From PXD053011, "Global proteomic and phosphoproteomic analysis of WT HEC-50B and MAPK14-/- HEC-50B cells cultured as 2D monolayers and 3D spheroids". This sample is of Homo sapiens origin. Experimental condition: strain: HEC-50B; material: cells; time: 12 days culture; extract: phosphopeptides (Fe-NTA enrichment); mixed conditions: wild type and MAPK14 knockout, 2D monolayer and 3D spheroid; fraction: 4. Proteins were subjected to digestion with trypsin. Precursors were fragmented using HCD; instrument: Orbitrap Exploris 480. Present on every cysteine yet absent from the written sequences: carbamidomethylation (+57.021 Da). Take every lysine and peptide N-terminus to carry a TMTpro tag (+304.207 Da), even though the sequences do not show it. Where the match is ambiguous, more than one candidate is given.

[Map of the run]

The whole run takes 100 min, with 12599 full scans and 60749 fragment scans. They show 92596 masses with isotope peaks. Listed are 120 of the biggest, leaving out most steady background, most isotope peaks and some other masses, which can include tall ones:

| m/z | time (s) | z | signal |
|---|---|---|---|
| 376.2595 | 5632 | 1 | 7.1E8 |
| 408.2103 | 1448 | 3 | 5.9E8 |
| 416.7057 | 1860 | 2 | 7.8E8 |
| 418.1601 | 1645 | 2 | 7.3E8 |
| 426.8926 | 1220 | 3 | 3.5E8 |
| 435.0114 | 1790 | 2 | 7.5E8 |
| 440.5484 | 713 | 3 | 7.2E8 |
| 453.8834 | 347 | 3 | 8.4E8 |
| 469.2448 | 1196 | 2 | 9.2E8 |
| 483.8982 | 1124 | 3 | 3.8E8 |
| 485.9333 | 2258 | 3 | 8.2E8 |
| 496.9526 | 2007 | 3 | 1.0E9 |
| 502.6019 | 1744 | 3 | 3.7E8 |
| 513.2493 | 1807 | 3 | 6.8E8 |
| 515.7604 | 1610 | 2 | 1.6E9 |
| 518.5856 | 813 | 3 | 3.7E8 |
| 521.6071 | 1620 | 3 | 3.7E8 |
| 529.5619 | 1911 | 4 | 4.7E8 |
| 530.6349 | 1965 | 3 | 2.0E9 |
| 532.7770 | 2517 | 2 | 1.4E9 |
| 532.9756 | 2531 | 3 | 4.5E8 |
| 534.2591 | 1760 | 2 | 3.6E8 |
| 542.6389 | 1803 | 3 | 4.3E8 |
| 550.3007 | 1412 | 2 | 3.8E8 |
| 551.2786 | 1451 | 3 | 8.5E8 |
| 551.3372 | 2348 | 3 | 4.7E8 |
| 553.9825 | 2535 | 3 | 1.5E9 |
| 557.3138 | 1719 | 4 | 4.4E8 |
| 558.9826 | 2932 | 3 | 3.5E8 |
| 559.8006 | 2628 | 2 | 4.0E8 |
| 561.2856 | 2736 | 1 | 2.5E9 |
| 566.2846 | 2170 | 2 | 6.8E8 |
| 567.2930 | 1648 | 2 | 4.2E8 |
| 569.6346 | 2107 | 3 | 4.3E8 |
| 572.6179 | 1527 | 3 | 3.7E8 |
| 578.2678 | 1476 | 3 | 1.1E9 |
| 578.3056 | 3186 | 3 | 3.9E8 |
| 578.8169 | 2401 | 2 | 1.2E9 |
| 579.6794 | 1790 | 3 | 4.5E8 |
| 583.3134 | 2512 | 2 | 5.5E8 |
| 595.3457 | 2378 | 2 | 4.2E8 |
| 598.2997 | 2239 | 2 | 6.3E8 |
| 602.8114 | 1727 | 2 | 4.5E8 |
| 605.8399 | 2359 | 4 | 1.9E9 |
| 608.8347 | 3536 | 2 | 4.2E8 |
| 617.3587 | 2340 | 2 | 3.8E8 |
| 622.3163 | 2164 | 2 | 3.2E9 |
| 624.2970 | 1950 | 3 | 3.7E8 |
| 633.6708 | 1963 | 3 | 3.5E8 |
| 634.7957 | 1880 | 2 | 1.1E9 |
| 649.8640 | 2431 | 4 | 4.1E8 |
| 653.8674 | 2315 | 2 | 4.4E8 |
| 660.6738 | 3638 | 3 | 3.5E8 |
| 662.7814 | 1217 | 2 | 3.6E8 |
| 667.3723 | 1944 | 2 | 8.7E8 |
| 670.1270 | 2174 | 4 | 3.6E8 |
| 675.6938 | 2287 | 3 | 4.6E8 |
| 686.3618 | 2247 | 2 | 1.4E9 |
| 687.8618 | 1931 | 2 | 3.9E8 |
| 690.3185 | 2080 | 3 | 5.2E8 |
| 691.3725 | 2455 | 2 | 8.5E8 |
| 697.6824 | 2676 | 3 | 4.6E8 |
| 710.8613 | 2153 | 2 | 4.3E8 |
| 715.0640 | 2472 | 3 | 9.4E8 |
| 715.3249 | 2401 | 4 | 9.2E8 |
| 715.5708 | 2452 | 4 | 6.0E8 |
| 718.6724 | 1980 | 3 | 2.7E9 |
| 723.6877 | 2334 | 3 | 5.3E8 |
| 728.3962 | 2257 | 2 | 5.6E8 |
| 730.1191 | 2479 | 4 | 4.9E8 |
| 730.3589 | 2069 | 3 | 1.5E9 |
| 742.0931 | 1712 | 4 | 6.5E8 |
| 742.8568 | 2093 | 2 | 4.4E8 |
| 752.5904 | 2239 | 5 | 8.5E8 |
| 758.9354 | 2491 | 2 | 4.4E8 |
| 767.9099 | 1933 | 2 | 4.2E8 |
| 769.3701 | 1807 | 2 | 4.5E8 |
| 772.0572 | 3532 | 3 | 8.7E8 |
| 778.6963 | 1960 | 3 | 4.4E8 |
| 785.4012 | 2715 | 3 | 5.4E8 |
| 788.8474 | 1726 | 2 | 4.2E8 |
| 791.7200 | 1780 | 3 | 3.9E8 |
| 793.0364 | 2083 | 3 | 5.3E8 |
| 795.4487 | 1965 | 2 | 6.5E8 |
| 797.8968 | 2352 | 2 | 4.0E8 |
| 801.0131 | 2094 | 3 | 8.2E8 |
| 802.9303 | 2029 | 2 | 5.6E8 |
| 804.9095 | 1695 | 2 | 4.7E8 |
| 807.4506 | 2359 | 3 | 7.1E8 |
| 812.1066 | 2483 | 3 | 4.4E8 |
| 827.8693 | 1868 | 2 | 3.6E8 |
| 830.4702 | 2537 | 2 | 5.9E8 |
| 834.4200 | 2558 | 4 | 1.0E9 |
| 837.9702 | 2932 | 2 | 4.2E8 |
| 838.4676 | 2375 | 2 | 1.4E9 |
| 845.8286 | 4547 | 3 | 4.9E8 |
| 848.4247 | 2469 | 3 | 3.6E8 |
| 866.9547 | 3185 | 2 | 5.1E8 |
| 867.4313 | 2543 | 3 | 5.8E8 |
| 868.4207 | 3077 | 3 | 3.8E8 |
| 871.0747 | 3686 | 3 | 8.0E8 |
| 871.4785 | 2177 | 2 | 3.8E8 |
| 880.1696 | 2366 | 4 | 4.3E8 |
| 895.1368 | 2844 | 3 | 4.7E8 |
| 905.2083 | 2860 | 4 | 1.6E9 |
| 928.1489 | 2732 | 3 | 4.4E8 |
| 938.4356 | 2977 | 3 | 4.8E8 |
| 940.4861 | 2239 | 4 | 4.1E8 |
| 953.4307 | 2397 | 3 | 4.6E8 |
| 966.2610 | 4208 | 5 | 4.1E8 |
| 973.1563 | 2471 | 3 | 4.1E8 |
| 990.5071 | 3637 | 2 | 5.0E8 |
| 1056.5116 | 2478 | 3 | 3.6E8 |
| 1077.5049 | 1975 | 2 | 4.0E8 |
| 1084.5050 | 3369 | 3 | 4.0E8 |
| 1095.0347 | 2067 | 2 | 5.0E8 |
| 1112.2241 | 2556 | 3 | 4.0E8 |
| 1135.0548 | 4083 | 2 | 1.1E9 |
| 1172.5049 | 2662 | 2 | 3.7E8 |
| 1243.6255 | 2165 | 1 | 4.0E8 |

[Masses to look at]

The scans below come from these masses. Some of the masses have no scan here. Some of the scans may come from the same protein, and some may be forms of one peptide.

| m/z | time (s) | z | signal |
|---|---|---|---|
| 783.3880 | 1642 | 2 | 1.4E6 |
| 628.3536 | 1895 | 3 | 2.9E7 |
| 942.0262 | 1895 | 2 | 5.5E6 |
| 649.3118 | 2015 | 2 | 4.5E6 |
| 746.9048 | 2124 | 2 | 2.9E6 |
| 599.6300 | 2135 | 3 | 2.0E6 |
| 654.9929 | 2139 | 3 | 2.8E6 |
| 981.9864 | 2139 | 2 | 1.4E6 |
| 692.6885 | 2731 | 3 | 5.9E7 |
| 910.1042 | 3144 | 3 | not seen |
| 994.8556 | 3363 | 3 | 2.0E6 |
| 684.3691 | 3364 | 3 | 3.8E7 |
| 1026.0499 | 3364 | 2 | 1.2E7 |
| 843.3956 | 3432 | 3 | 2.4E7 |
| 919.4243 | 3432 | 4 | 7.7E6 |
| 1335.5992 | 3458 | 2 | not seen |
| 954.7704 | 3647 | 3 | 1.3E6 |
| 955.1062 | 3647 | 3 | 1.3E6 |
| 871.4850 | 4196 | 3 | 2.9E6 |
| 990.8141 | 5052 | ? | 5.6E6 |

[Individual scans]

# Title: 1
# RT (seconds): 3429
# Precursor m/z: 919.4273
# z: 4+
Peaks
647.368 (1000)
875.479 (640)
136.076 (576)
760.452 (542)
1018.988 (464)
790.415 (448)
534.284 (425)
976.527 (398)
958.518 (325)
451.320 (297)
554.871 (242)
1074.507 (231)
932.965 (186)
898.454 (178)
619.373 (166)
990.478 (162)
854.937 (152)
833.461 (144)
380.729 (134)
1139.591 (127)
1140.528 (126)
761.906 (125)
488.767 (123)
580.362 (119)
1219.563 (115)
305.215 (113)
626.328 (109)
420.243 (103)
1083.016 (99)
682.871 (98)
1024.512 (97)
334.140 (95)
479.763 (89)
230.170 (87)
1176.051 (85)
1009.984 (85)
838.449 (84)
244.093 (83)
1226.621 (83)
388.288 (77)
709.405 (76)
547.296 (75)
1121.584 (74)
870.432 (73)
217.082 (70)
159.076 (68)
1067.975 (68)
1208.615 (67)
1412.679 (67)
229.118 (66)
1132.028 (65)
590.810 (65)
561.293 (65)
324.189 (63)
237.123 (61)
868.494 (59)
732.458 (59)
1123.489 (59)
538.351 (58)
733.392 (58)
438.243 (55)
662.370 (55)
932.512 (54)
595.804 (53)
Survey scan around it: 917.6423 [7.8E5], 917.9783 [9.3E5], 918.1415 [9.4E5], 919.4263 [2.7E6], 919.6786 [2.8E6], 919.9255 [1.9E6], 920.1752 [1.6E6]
Explained peaks:
m/z 136.076: immonium Y
m/z 159.076: int SA
m/z 217.082: int DT
m/z 229.118: int LD
m/z 244.093: int DQ
m/z 305.215: tag ion
m/z 420.243: b1
m/z 451.320: y1
m/z 534.284: b2
m/z 580.362: y2
m/z 590.810: y7(2+)
m/z 619.373: a3
m/z 626.328: y8(2+)
m/z 647.368: b3
m/z 682.871: y9(2+)
m/z 709.405: y3
m/z 732.458: a4
m/z 733.392: y10(2+)
m/z 760.452: b4
m/z 761.906: y11(2+)
m/z 790.415: y12(2+)
m/z 838.449: y4
m/z 854.937: y13(2+)
m/z 875.479: b5
m/z 898.454: y14(2+)
m/z 932.965: y15-H3PO4(2+)
m/z 958.518: b6-H2O
m/z 976.527: b6
m/z 990.478: y16-H3PO4(2+)
m/z 1018.988: y17-H3PO4(2+)
m/z 1024.512: y6
m/z 1067.975: y17(2+)
m/z 1083.016: y18-H3PO4(2+)
m/z 1121.584: b7-H2O
m/z 1123.489: y18-NH3(2+)
m/z 1139.591: b7
m/z 1140.528: y19-H3PO4(2+)
m/z 1176.051: y20-H3PO4(2+)
m/z 1208.615: b8-H2O
m/z 1219.563: y21-H3PO4(2+)
m/z 1226.621: b8
m/z 1412.679: b10
Shortlist:
#1 DNLLDTYSADQGDS[Phospho]SEGGTLARGEEEEK - 90%
#2 DNLLDTYSADQGDSS[Phospho]EGGTLARGEEEEK - 10%
Localization is not certain.

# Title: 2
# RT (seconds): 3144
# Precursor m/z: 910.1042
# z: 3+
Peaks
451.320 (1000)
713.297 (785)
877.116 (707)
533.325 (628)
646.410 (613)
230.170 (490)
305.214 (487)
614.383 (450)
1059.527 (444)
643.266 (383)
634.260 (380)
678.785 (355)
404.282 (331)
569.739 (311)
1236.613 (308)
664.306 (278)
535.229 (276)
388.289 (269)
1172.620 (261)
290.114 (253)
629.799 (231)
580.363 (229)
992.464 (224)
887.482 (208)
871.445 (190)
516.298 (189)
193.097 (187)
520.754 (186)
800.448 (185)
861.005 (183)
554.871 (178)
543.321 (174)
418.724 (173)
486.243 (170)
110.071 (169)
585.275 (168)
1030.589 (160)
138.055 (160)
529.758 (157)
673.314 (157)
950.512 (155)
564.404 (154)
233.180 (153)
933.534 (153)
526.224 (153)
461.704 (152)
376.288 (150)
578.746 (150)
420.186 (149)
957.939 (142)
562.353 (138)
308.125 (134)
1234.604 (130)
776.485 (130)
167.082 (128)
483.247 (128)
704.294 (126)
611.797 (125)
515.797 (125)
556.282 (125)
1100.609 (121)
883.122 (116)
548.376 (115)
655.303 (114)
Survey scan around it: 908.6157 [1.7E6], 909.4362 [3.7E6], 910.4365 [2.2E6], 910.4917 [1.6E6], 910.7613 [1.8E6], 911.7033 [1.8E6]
Explained peaks:
m/z 110.071: immonium H
m/z 305.214: tag ion
m/z 420.186: b4(2+)
m/z 451.320: y1
m/z 461.704: b5-H2O(2+)
m/z 486.243: b6-H3PO4(2+)
m/z 526.224: b6-H2O(2+)
m/z 529.758: b7-H3PO4(2+)
m/z 535.229: b6(2+)
m/z 543.321: b2
m/z 569.739: b7-H2O(2+)
m/z 578.746: b7(2+)
m/z 614.383: y2
m/z 629.799: b9-H3PO4(2+)
m/z 634.260: b8-H2O(2+)
m/z 643.266: b8(2+)
m/z 673.314: b10-H3PO4(2+)
m/z 678.785: b9(2+)
m/z 713.297: b10-H2O(2+)
m/z 800.448: y4
m/z 887.482: y5
m/z 1059.527: y7
m/z 1172.620: y8
Shortlist:
#1 THT[Phospho]DTESEASILGDSGEYK - 75%
#2 THTDT[Phospho]ESEASILGDSGEYK - 15%
#3 T[Phospho]HTDTESEASILGDSGEYK - 10%
Localization is not certain.

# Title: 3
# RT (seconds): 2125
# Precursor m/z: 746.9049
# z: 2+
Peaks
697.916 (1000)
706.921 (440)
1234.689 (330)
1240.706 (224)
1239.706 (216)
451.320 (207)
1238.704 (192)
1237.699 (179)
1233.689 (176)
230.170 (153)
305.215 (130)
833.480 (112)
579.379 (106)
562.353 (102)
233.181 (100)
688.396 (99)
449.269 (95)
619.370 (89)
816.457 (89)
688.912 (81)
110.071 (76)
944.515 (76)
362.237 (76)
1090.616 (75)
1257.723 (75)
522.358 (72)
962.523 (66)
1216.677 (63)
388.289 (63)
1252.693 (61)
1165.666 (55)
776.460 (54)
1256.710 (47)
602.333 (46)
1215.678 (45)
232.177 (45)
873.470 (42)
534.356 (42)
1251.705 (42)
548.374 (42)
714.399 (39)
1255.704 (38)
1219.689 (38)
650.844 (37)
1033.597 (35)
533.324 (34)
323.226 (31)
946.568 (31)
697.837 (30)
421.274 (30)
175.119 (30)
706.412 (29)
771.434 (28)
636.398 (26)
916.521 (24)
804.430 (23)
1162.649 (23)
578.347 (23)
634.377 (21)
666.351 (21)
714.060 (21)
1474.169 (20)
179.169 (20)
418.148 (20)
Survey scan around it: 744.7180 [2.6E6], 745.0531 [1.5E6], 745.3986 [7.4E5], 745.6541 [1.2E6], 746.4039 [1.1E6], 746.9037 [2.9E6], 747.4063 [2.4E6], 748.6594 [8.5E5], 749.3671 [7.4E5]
Explained peaks:
m/z 305.215: tag ion
m/z 362.237: b1
m/z 421.274: a2
m/z 449.269: b2
m/z 451.320: y1
m/z 522.358: y2
m/z 534.356: a3
m/z 562.353: b3
m/z 579.379: y3
m/z 619.370: b4
m/z 688.396: b5-H3PO4
m/z 697.916: prec-H3PO4(2+)
m/z 776.460: y5-H3PO4
m/z 816.457: b6-H3PO4
m/z 833.480: y6-H3PO4
m/z 873.470: b7-H3PO4
m/z 944.515: b8-H3PO4
m/z 946.568: y7-H3PO4
m/z 1033.597: y8-H3PO4
Shortlist:
#1 GSLGS[Phospho]QGAK - 99%

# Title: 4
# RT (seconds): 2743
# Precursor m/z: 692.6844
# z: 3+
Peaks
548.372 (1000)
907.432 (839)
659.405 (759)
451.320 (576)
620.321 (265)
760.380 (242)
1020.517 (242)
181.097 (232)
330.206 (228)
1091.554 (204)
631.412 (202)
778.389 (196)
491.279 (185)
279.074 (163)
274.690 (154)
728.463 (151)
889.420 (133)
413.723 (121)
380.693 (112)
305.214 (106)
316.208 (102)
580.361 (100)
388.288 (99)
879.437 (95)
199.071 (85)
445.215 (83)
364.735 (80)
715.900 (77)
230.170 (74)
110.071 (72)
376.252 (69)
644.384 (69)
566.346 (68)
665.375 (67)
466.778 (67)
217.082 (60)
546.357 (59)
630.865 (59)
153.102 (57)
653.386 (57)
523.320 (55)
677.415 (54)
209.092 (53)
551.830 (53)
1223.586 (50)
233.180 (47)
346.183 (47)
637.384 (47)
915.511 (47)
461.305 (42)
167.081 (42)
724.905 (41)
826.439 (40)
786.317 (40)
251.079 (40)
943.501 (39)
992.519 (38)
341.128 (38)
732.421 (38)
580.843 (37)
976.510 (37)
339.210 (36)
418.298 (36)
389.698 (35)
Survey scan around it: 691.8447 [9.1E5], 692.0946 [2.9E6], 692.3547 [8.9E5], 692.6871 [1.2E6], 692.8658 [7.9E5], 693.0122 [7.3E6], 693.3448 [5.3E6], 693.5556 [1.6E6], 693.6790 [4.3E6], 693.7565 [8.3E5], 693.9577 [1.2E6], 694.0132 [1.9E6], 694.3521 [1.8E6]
Explained peaks:
m/z 305.214: tag ion
m/z 330.206: y3-H2O(2+)
m/z 339.210: y3(2+)
m/z 418.298: b1
m/z 451.320: y1
m/z 546.357: b3
m/z 580.361: y2
m/z 659.405: y3-H2O
m/z 677.415: y3
m/z 732.421: b5
Shortlist:
#1 LGAGEGGEASVS[Phospho]PEK - 70%
#2 LGAGEGGEAS[Phospho]VSPEK - 20%
Localization is not certain.

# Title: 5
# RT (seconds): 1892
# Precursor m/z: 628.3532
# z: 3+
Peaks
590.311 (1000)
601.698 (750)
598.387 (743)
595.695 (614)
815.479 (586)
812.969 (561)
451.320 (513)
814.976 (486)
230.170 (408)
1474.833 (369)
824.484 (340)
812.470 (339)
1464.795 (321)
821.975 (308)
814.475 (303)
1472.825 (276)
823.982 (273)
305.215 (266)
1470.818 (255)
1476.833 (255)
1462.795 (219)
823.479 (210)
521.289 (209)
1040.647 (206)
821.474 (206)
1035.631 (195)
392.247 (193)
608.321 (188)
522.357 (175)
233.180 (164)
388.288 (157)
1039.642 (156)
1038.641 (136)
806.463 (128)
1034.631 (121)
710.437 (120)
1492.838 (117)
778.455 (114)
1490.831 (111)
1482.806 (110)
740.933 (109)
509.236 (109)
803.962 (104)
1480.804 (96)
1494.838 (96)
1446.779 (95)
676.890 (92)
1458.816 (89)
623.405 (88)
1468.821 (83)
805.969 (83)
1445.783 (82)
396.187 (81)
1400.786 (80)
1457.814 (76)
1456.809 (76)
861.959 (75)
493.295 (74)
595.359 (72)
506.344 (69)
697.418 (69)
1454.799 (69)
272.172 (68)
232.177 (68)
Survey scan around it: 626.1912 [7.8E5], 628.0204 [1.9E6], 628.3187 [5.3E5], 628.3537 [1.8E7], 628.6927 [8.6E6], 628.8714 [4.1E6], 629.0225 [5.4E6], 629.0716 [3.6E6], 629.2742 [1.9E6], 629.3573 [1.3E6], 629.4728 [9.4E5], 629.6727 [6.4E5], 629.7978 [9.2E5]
Explained peaks:
m/z 305.215: tag ion
m/z 392.247: b1
m/z 451.320: y1
m/z 493.295: a2
m/z 506.344: y3(2+)
m/z 521.289: b2
m/z 590.311: b3-H3PO4
m/z 595.695: prec-H3PO4(3+)
m/z 598.387: y5(2+)
m/z 697.418: y7-H3PO4(2+)
Shortlist:
#1 SES[Phospho]PSQKK - 85%
#2 SESPS[Phospho]QKK - 10%
Localization is not certain.

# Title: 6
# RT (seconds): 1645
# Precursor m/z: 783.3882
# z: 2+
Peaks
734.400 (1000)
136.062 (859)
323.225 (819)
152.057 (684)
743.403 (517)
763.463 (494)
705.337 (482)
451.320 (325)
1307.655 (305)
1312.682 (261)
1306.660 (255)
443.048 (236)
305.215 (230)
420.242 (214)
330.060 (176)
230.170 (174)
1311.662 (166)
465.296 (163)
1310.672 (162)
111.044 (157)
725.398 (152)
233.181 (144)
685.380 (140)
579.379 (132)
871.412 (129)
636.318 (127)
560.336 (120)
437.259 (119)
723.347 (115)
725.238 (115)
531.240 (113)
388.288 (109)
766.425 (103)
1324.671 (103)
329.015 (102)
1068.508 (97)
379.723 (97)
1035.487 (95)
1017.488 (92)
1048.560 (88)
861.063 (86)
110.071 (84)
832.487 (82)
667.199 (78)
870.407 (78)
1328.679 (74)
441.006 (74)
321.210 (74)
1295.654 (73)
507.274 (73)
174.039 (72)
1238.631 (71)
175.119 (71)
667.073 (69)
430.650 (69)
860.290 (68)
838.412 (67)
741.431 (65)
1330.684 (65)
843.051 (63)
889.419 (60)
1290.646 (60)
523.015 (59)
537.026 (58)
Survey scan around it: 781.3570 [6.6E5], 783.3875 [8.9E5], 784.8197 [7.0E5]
Explained peaks:
m/z 305.215: tag ion
m/z 420.242: b1
m/z 451.320: y1
m/z 507.274: b2
m/z 579.379: y2
m/z 636.318: b3
m/z 705.337: b4-H3PO4
m/z 734.400: prec-H3PO4(2+)
m/z 763.463: y4
m/z 832.487: y5-H3PO4
m/z 889.419: b6-H3PO4
m/z 1017.488: b7-H3PO4
m/z 1048.560: y7-H3PO4
Shortlist:
#1 DSES[Phospho]PSQK - 95%

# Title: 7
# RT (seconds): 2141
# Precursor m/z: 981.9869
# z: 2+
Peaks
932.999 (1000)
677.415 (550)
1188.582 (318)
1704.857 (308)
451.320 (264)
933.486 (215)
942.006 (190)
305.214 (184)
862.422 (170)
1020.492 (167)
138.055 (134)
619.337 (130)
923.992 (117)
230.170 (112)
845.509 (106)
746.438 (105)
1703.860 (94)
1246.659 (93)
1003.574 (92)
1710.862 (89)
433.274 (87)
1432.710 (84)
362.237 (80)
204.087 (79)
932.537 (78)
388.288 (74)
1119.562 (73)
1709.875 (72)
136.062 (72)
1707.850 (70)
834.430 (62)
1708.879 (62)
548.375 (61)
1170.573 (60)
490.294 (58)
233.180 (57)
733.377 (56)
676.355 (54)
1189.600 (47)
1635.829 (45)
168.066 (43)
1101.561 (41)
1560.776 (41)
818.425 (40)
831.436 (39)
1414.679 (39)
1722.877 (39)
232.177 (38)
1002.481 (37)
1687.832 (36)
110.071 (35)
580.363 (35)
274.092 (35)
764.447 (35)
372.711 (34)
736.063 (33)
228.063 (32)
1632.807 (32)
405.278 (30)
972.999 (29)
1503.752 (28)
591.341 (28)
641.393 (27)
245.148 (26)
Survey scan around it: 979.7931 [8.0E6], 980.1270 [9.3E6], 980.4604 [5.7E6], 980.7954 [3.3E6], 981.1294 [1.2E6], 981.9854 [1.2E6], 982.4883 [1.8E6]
Explained peaks:
m/z 305.214: tag ion
m/z 362.237: b1
m/z 405.278: a2
m/z 433.274: b2
m/z 451.320: y1
m/z 490.294: b3
m/z 580.363: y2
m/z 591.341: a4
m/z 619.337: b4
m/z 676.355: b5
m/z 677.415: y3
m/z 733.377: b6
m/z 746.438: y4-H3PO4
m/z 834.430: a7
m/z 845.509: y5-H3PO4
m/z 862.422: b7
m/z 932.537: y6-H3PO4
m/z 932.999: prec-H3PO4(2+)
m/z 1002.481: b9-H2O
m/z 1003.574: y7-H3PO4
m/z 1020.492: b9
m/z 1119.562: b10
m/z 1188.582: b11-H3PO4
m/z 1246.659: y10-H3PO4
m/z 1414.679: b13-H3PO4
m/z 1503.752: y13-H3PO4
Shortlist:
#1 GAGEGGEASVS[Phospho]PEK - 99%

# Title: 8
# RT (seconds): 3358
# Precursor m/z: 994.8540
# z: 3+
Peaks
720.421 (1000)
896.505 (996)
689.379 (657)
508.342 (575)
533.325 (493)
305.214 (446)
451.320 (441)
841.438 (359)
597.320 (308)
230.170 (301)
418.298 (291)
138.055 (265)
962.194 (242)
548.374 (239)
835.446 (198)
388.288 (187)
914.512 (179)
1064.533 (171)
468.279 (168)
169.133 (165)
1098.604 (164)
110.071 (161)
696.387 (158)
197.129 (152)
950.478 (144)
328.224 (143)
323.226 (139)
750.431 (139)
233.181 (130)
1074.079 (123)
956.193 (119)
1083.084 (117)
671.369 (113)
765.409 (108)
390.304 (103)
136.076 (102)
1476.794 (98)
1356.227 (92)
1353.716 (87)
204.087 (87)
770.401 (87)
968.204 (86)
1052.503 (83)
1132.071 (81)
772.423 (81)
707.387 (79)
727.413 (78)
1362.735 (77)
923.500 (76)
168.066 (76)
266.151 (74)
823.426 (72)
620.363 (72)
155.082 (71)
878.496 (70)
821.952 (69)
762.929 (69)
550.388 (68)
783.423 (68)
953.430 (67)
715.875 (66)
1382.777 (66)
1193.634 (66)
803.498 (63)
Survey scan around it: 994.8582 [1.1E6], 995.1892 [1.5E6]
Explained peaks:
m/z 305.214: tag ion
m/z 390.304: a1
m/z 418.298: b1
m/z 451.320: y1
m/z 508.342: y2
m/z 533.325: b2
m/z 620.363: b3
m/z 689.379: b4-H3PO4
m/z 720.421: y4
m/z 727.413: y8(2+)
m/z 762.929: y9(2+)
m/z 835.446: y5
m/z 950.478: y6
m/z 953.430: b6-H2O
m/z 962.194: prec-H3PO4(3+)
m/z 1052.503: b7-H2O
m/z 1083.084: b16-H3PO4(2+)
m/z 1098.604: y16(2+)
m/z 1132.071: b16(2+)
m/z 1382.777: y7
Shortlist:
#1 LDSS[Phospho]PSVSSTLAAKDDPDGK - 95%

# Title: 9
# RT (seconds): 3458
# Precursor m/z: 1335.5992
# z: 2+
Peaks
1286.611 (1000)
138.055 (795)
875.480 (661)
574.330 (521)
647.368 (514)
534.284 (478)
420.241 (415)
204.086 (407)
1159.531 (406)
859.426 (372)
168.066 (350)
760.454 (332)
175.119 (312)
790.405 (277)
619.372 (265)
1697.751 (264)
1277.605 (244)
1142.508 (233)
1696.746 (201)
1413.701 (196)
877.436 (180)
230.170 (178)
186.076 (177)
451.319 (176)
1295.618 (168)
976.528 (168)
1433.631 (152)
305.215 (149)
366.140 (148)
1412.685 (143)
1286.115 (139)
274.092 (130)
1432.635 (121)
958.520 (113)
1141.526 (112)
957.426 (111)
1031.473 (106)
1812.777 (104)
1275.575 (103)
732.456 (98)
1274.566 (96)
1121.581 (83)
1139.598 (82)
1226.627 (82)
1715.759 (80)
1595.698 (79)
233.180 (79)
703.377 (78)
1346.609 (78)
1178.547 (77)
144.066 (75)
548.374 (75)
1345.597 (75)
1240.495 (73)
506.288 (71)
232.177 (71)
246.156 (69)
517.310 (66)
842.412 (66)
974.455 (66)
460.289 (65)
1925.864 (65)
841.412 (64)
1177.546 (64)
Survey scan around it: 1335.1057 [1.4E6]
Explained peaks:
m/z 175.119: y1
m/z 246.156: y2
m/z 305.215: tag ion
m/z 420.241: b1
m/z 460.289: y4
m/z 506.288: a2
m/z 517.310: y5
m/z 534.284: b2
m/z 574.330: y6
m/z 619.372: a3
m/z 647.368: b3
m/z 703.377: y7
m/z 732.456: a4
m/z 760.454: b4
m/z 790.405: y8
m/z 859.426: y9-H3PO4
m/z 875.480: b5
m/z 958.520: b6-H2O
m/z 974.455: y10-H3PO4
m/z 976.528: b6
m/z 1031.473: y11-H3PO4
m/z 1121.581: b7-H2O
m/z 1139.598: b7
m/z 1159.531: y12-H3PO4
m/z 1226.627: b8
m/z 1240.495: y12-NH3
m/z 1274.566: y13-H3PO4
m/z 1275.575: y13-H3PO4 M+1
m/z 1286.115: prec-H3PO4(2+)
m/z 1286.611: prec-H3PO4(2+) M+1
m/z 1345.597: y14-H3PO4
m/z 1346.609: y14-H3PO4 M+1
m/z 1412.685: b10
m/z 1432.635: y15-H3PO4
m/z 1433.631: y15-H3PO4 M+1
m/z 1595.698: y16-H3PO4
m/z 1696.746: y17-H3PO4
m/z 1697.751: y17-H3PO4 M+1
Shortlist:
#1 DNLLDTYSADQGDS[Phospho]SEGGTLAR picked at isotope +1 - 90%
#2 DNLLDTYSADQGDSS[Phospho]EGGTLAR picked at isotope +1 - 5%
Localization is not certain.

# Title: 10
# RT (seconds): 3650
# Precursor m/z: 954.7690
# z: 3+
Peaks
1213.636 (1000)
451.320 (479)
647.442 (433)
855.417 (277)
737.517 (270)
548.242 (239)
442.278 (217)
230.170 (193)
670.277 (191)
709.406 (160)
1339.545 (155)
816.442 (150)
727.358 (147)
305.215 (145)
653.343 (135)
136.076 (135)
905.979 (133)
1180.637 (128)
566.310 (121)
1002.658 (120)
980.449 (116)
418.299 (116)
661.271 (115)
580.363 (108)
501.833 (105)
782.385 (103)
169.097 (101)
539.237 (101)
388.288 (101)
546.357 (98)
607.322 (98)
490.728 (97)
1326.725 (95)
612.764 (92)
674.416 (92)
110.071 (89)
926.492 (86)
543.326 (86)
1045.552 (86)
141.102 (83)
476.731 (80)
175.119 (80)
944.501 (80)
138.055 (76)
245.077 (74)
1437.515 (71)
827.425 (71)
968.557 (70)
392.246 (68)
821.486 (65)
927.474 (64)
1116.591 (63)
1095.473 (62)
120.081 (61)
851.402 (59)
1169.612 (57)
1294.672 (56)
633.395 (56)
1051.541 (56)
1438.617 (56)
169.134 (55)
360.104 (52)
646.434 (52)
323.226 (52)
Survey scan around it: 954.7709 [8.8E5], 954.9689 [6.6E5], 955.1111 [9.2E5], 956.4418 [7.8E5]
Explained peaks:
m/z 175.119: y1
m/z 305.215: tag ion
m/z 360.104: int DED
m/z 392.246: b1
m/z 442.278: y4
m/z 543.326: y5
m/z 566.310: b3
m/z 607.322: y11(2+)
m/z 653.343: b4
m/z 782.385: b5
m/z 816.442: y7
m/z 851.402: b6-H3PO4
m/z 926.492: y8-H2O
m/z 927.474: y8-NH3
m/z 944.501: y8
m/z 980.449: b7-H3PO4
m/z 1045.552: y9
m/z 1095.473: b8-H3PO4
m/z 1116.591: y10
m/z 1213.636: y11
m/z 1326.725: y12
m/z 1339.545: b10-H3PO4
m/z 1437.515: b10
m/z 1438.617: b11-H3PO4
Shortlist:
#1 SSSSES[Phospho]EDEDVIPATQCLTPGIR - 99%

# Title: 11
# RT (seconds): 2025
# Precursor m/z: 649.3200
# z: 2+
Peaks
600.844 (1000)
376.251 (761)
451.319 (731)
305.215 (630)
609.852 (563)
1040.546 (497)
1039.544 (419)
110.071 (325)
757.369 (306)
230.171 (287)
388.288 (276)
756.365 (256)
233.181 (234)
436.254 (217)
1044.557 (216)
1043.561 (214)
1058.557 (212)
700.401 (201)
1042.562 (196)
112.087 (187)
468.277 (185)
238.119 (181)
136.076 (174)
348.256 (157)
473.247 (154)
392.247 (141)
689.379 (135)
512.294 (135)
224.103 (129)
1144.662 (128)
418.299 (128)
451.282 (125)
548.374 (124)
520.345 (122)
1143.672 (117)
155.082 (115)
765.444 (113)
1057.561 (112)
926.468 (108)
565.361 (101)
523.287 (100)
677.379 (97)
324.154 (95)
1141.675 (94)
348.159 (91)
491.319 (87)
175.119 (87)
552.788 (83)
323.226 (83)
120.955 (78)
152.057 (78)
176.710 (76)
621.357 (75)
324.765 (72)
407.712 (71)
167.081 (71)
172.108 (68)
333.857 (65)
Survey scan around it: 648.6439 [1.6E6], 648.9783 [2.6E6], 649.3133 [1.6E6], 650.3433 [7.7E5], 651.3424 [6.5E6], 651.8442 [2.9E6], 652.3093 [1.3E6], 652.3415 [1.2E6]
Explained peaks: none
Shortlist: none found

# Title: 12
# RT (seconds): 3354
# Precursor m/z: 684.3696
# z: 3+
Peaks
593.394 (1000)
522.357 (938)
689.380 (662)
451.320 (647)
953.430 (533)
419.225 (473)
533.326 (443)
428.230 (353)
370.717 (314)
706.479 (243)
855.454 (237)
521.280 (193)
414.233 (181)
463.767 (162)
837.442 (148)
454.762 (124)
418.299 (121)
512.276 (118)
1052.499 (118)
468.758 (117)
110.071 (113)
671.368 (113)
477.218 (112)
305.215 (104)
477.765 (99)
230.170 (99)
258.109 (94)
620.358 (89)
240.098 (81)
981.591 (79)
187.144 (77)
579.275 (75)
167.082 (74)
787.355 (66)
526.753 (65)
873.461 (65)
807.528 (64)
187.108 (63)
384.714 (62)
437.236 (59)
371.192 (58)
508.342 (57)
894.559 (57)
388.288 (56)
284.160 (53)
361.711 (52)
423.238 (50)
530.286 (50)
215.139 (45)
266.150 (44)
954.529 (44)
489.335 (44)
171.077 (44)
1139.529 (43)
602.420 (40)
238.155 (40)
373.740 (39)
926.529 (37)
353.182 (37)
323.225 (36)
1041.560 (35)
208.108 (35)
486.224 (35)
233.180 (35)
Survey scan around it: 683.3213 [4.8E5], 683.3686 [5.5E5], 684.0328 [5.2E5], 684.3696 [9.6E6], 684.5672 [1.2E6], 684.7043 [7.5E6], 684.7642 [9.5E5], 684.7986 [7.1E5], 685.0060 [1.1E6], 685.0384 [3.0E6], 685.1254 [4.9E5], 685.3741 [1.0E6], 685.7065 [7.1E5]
Relative to scan 8, this peptide measures about 931.45 Da lighter. Recurring here: scan 8's b1, b2, b3 and y1.
Explained peaks:
m/z 187.108: int SV
m/z 187.144: int TL-CO
m/z 215.139: int TL
m/z 266.150: int PSV-H2O
m/z 284.160: int PSV
m/z 305.215: tag ion
m/z 371.192: int PSVS
m/z 418.299: b1
m/z 451.320: y1
m/z 522.357: y2
m/z 533.326: b2
m/z 593.394: y3
m/z 620.358: b3
m/z 689.380: b4-H3PO4
m/z 706.479: y4
m/z 787.355: b4
m/z 807.528: y5
m/z 873.461: b6-H3PO4
m/z 894.559: y6
m/z 953.430: b6-H2O
m/z 981.591: y7
m/z 1052.499: b7-H2O
m/z 1139.529: b8-H2O
Shortlist:
#1 LDSS[Phospho]PSVSSTLAAK - 98%

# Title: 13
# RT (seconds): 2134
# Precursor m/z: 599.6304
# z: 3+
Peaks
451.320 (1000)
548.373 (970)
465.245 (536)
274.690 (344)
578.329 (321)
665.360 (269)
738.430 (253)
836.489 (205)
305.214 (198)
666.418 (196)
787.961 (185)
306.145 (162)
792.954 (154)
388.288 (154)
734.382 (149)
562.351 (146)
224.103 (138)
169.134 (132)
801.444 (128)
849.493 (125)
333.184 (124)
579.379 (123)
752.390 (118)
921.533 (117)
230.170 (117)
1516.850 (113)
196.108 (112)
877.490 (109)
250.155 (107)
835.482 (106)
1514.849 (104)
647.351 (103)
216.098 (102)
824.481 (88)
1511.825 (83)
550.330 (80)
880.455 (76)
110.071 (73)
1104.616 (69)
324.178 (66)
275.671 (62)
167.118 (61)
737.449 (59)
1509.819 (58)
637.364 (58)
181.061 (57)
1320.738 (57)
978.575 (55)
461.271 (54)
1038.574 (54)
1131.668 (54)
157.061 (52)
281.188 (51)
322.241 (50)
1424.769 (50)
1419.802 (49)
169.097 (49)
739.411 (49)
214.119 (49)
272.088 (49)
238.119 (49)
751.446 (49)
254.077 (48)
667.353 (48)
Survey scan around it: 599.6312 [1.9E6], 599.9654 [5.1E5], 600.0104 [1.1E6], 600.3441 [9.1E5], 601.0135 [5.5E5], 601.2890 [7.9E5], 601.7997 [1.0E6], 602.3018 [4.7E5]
Explained peaks:
m/z 216.098: int SQ
m/z 274.690: y2(2+)
m/z 305.214: tag ion
m/z 451.320: y1
m/z 465.245: b1
m/z 548.373: y2
m/z 550.330: a2
m/z 578.329: b2
m/z 637.364: a3
m/z 647.351: b3-H2O
m/z 665.360: b3
m/z 734.382: b4-H2O
m/z 752.390: b4
m/z 880.455: b5
Shortlist:
#1 CISSQSS[Phospho]DPK - 50%
#2 CISSQS[Phospho]SDPK - 50%
Localization is not certain.

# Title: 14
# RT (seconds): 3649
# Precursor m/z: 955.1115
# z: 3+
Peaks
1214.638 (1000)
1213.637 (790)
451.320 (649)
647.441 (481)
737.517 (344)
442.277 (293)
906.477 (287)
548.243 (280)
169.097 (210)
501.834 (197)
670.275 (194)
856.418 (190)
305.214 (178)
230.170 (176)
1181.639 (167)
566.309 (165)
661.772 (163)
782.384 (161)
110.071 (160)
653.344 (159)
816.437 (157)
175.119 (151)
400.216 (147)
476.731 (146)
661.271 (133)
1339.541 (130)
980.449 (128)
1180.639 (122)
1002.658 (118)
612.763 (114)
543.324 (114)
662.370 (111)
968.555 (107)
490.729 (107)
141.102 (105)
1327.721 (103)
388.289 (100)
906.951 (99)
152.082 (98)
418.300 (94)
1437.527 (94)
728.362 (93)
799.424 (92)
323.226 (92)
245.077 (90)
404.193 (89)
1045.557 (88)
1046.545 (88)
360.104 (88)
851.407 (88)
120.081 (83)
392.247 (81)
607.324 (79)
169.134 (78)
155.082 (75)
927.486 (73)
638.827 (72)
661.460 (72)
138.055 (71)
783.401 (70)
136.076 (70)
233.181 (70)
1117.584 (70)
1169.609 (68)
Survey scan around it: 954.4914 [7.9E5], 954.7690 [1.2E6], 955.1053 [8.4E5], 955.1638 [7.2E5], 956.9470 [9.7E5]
Explained peaks:
m/z 175.119: y1
m/z 305.214: tag ion
m/z 360.104: int DED
m/z 392.247: b1
m/z 400.216: y7-NH3(2+)
m/z 442.277: y4
m/z 543.324: y5
m/z 566.309: b3
m/z 607.324: y11(2+)
m/z 653.344: b4
m/z 782.384: b5
m/z 799.424: y7-NH3
m/z 816.437: y7
m/z 851.407: b6-H3PO4
m/z 927.486: y8-NH3
m/z 980.449: b7-H3PO4
m/z 1045.557: y9
m/z 1213.637: y11
m/z 1214.638: y11 M+1
m/z 1339.541: b10-H3PO4
m/z 1437.527: b10
Shortlist:
#1 SSSSES[Phospho]EDEDVIPATQCLTPGIR picked at isotope +1 - 99%

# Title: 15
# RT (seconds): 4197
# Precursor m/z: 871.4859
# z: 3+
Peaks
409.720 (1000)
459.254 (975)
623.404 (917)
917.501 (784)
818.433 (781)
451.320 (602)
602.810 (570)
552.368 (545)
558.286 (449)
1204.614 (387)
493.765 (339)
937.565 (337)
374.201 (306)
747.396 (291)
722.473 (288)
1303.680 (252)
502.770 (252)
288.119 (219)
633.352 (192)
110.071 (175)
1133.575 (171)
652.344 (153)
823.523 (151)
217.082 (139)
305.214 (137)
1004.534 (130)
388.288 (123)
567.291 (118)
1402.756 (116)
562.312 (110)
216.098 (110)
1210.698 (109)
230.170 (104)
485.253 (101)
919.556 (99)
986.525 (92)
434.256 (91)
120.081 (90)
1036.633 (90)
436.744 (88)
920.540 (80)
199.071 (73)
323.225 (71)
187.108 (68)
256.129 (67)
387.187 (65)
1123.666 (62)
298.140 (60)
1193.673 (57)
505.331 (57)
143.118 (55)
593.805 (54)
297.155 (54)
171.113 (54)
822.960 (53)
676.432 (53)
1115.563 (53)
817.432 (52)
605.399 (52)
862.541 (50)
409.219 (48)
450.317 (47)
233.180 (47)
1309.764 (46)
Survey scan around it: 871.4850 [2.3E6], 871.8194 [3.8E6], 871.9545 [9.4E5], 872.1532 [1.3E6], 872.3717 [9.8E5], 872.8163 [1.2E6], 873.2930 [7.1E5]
Explained peaks:
m/z 143.118: int AV-CO
m/z 171.113: int AV
m/z 187.108: int VS
m/z 199.071: int SE-H2O
m/z 216.098: int NT
m/z 217.082: int SE
m/z 288.119: int SEA
m/z 305.214: tag ion
m/z 387.187: int AVSE
m/z 434.256: b1
m/z 451.320: y1
m/z 552.368: y2
m/z 562.312: b2
m/z 605.399: y3-H2O
m/z 623.404: y3
m/z 633.352: b3
m/z 722.473: y4
m/z 747.396: b4
m/z 818.433: b5
m/z 823.523: y5
m/z 917.501: b6
m/z 919.556: y6-H2O
m/z 920.540: y6-NH3
m/z 937.565: y6
m/z 986.525: b7-H2O
m/z 1004.534: b7
m/z 1036.633: y7
m/z 1115.563: b8-H2O
m/z 1123.666: y8
m/z 1133.575: b8
m/z 1193.673: y9-NH3
m/z 1204.614: b9
m/z 1210.698: y9
m/z 1303.680: b10
m/z 1309.764: y10
m/z 1402.756: b11
Shortlist:
#1 EQANAVSEAVVSSVNTVATK - 99%

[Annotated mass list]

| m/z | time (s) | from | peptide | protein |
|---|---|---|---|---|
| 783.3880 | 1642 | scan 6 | DSES[Phospho]PSQK | TCOF1 |
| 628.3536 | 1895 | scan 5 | SES[Phospho]PSQKK (site uncertain) | TCOF1 |
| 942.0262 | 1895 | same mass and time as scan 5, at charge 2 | SES[Phospho]PSQKK (site uncertain) | TCOF1 |
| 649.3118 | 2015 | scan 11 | unknown | - |
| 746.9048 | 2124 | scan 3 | GSLGS[Phospho]QGAK | TCOF1 |
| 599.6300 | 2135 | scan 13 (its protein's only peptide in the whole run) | CISSQSS[Phospho]DPK (site uncertain) | BRF1 (rests on one peptide) |
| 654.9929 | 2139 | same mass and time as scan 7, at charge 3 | GAGEGGEASVS[Phospho]PEK | TCOF1 |
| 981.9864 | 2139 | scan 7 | GAGEGGEASVS[Phospho]PEK | TCOF1 |
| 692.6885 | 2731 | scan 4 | LGAGEGGEASVS[Phospho]PEK (site uncertain) | TCOF1 |
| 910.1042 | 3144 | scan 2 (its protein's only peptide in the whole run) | THT[Phospho]DTESEASILGDSGEYK (site uncertain) | PTRH2 (rests on one peptide) |
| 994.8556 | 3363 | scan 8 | LDSS[Phospho]PSVSSTLAAKDDPDGK | TCOF1 |
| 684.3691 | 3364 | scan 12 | LDSS[Phospho]PSVSSTLAAK | TCOF1 |
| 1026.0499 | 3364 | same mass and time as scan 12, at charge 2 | LDSS[Phospho]PSVSSTLAAK | TCOF1 |
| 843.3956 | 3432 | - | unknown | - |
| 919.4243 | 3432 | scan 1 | DNLLDTYSADQGDS[Phospho]SEGGTLARGEEEEK (site uncertain) | QSOX2 |
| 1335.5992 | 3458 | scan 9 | DNLLDTYSADQGDS[Phospho]SEGGTLAR picked at isotope +1 (site uncertain) | QSOX2 |
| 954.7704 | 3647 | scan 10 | SSSSES[Phospho]EDEDVIPATQCLTPGIR | TCOF1 |
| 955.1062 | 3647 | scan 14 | SSSSES[Phospho]EDEDVIPATQCLTPGIR picked at isotope +1 | TCOF1 |
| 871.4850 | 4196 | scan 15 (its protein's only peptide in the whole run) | EQANAVSEAVVSSVNTVATK | SNCG (rests on one peptide) |
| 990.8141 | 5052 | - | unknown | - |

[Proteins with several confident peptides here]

- Scans 1 and 9: 2 peptides of Sulfhydryl oxidase 2 (QSOX2, Q6ZRP7). These scans cover residues 565-592 of its 698 residues.
- Scans 3, 4, 5, 6, 7, 8, 10, 12 and 14: 8 peptides of Treacle protein (TCOF1, Q13428). These scans cover residues 996-1018, 1225-1244, 1367-1381, 1406-1414 and 1468-1476 of its 1488 residues.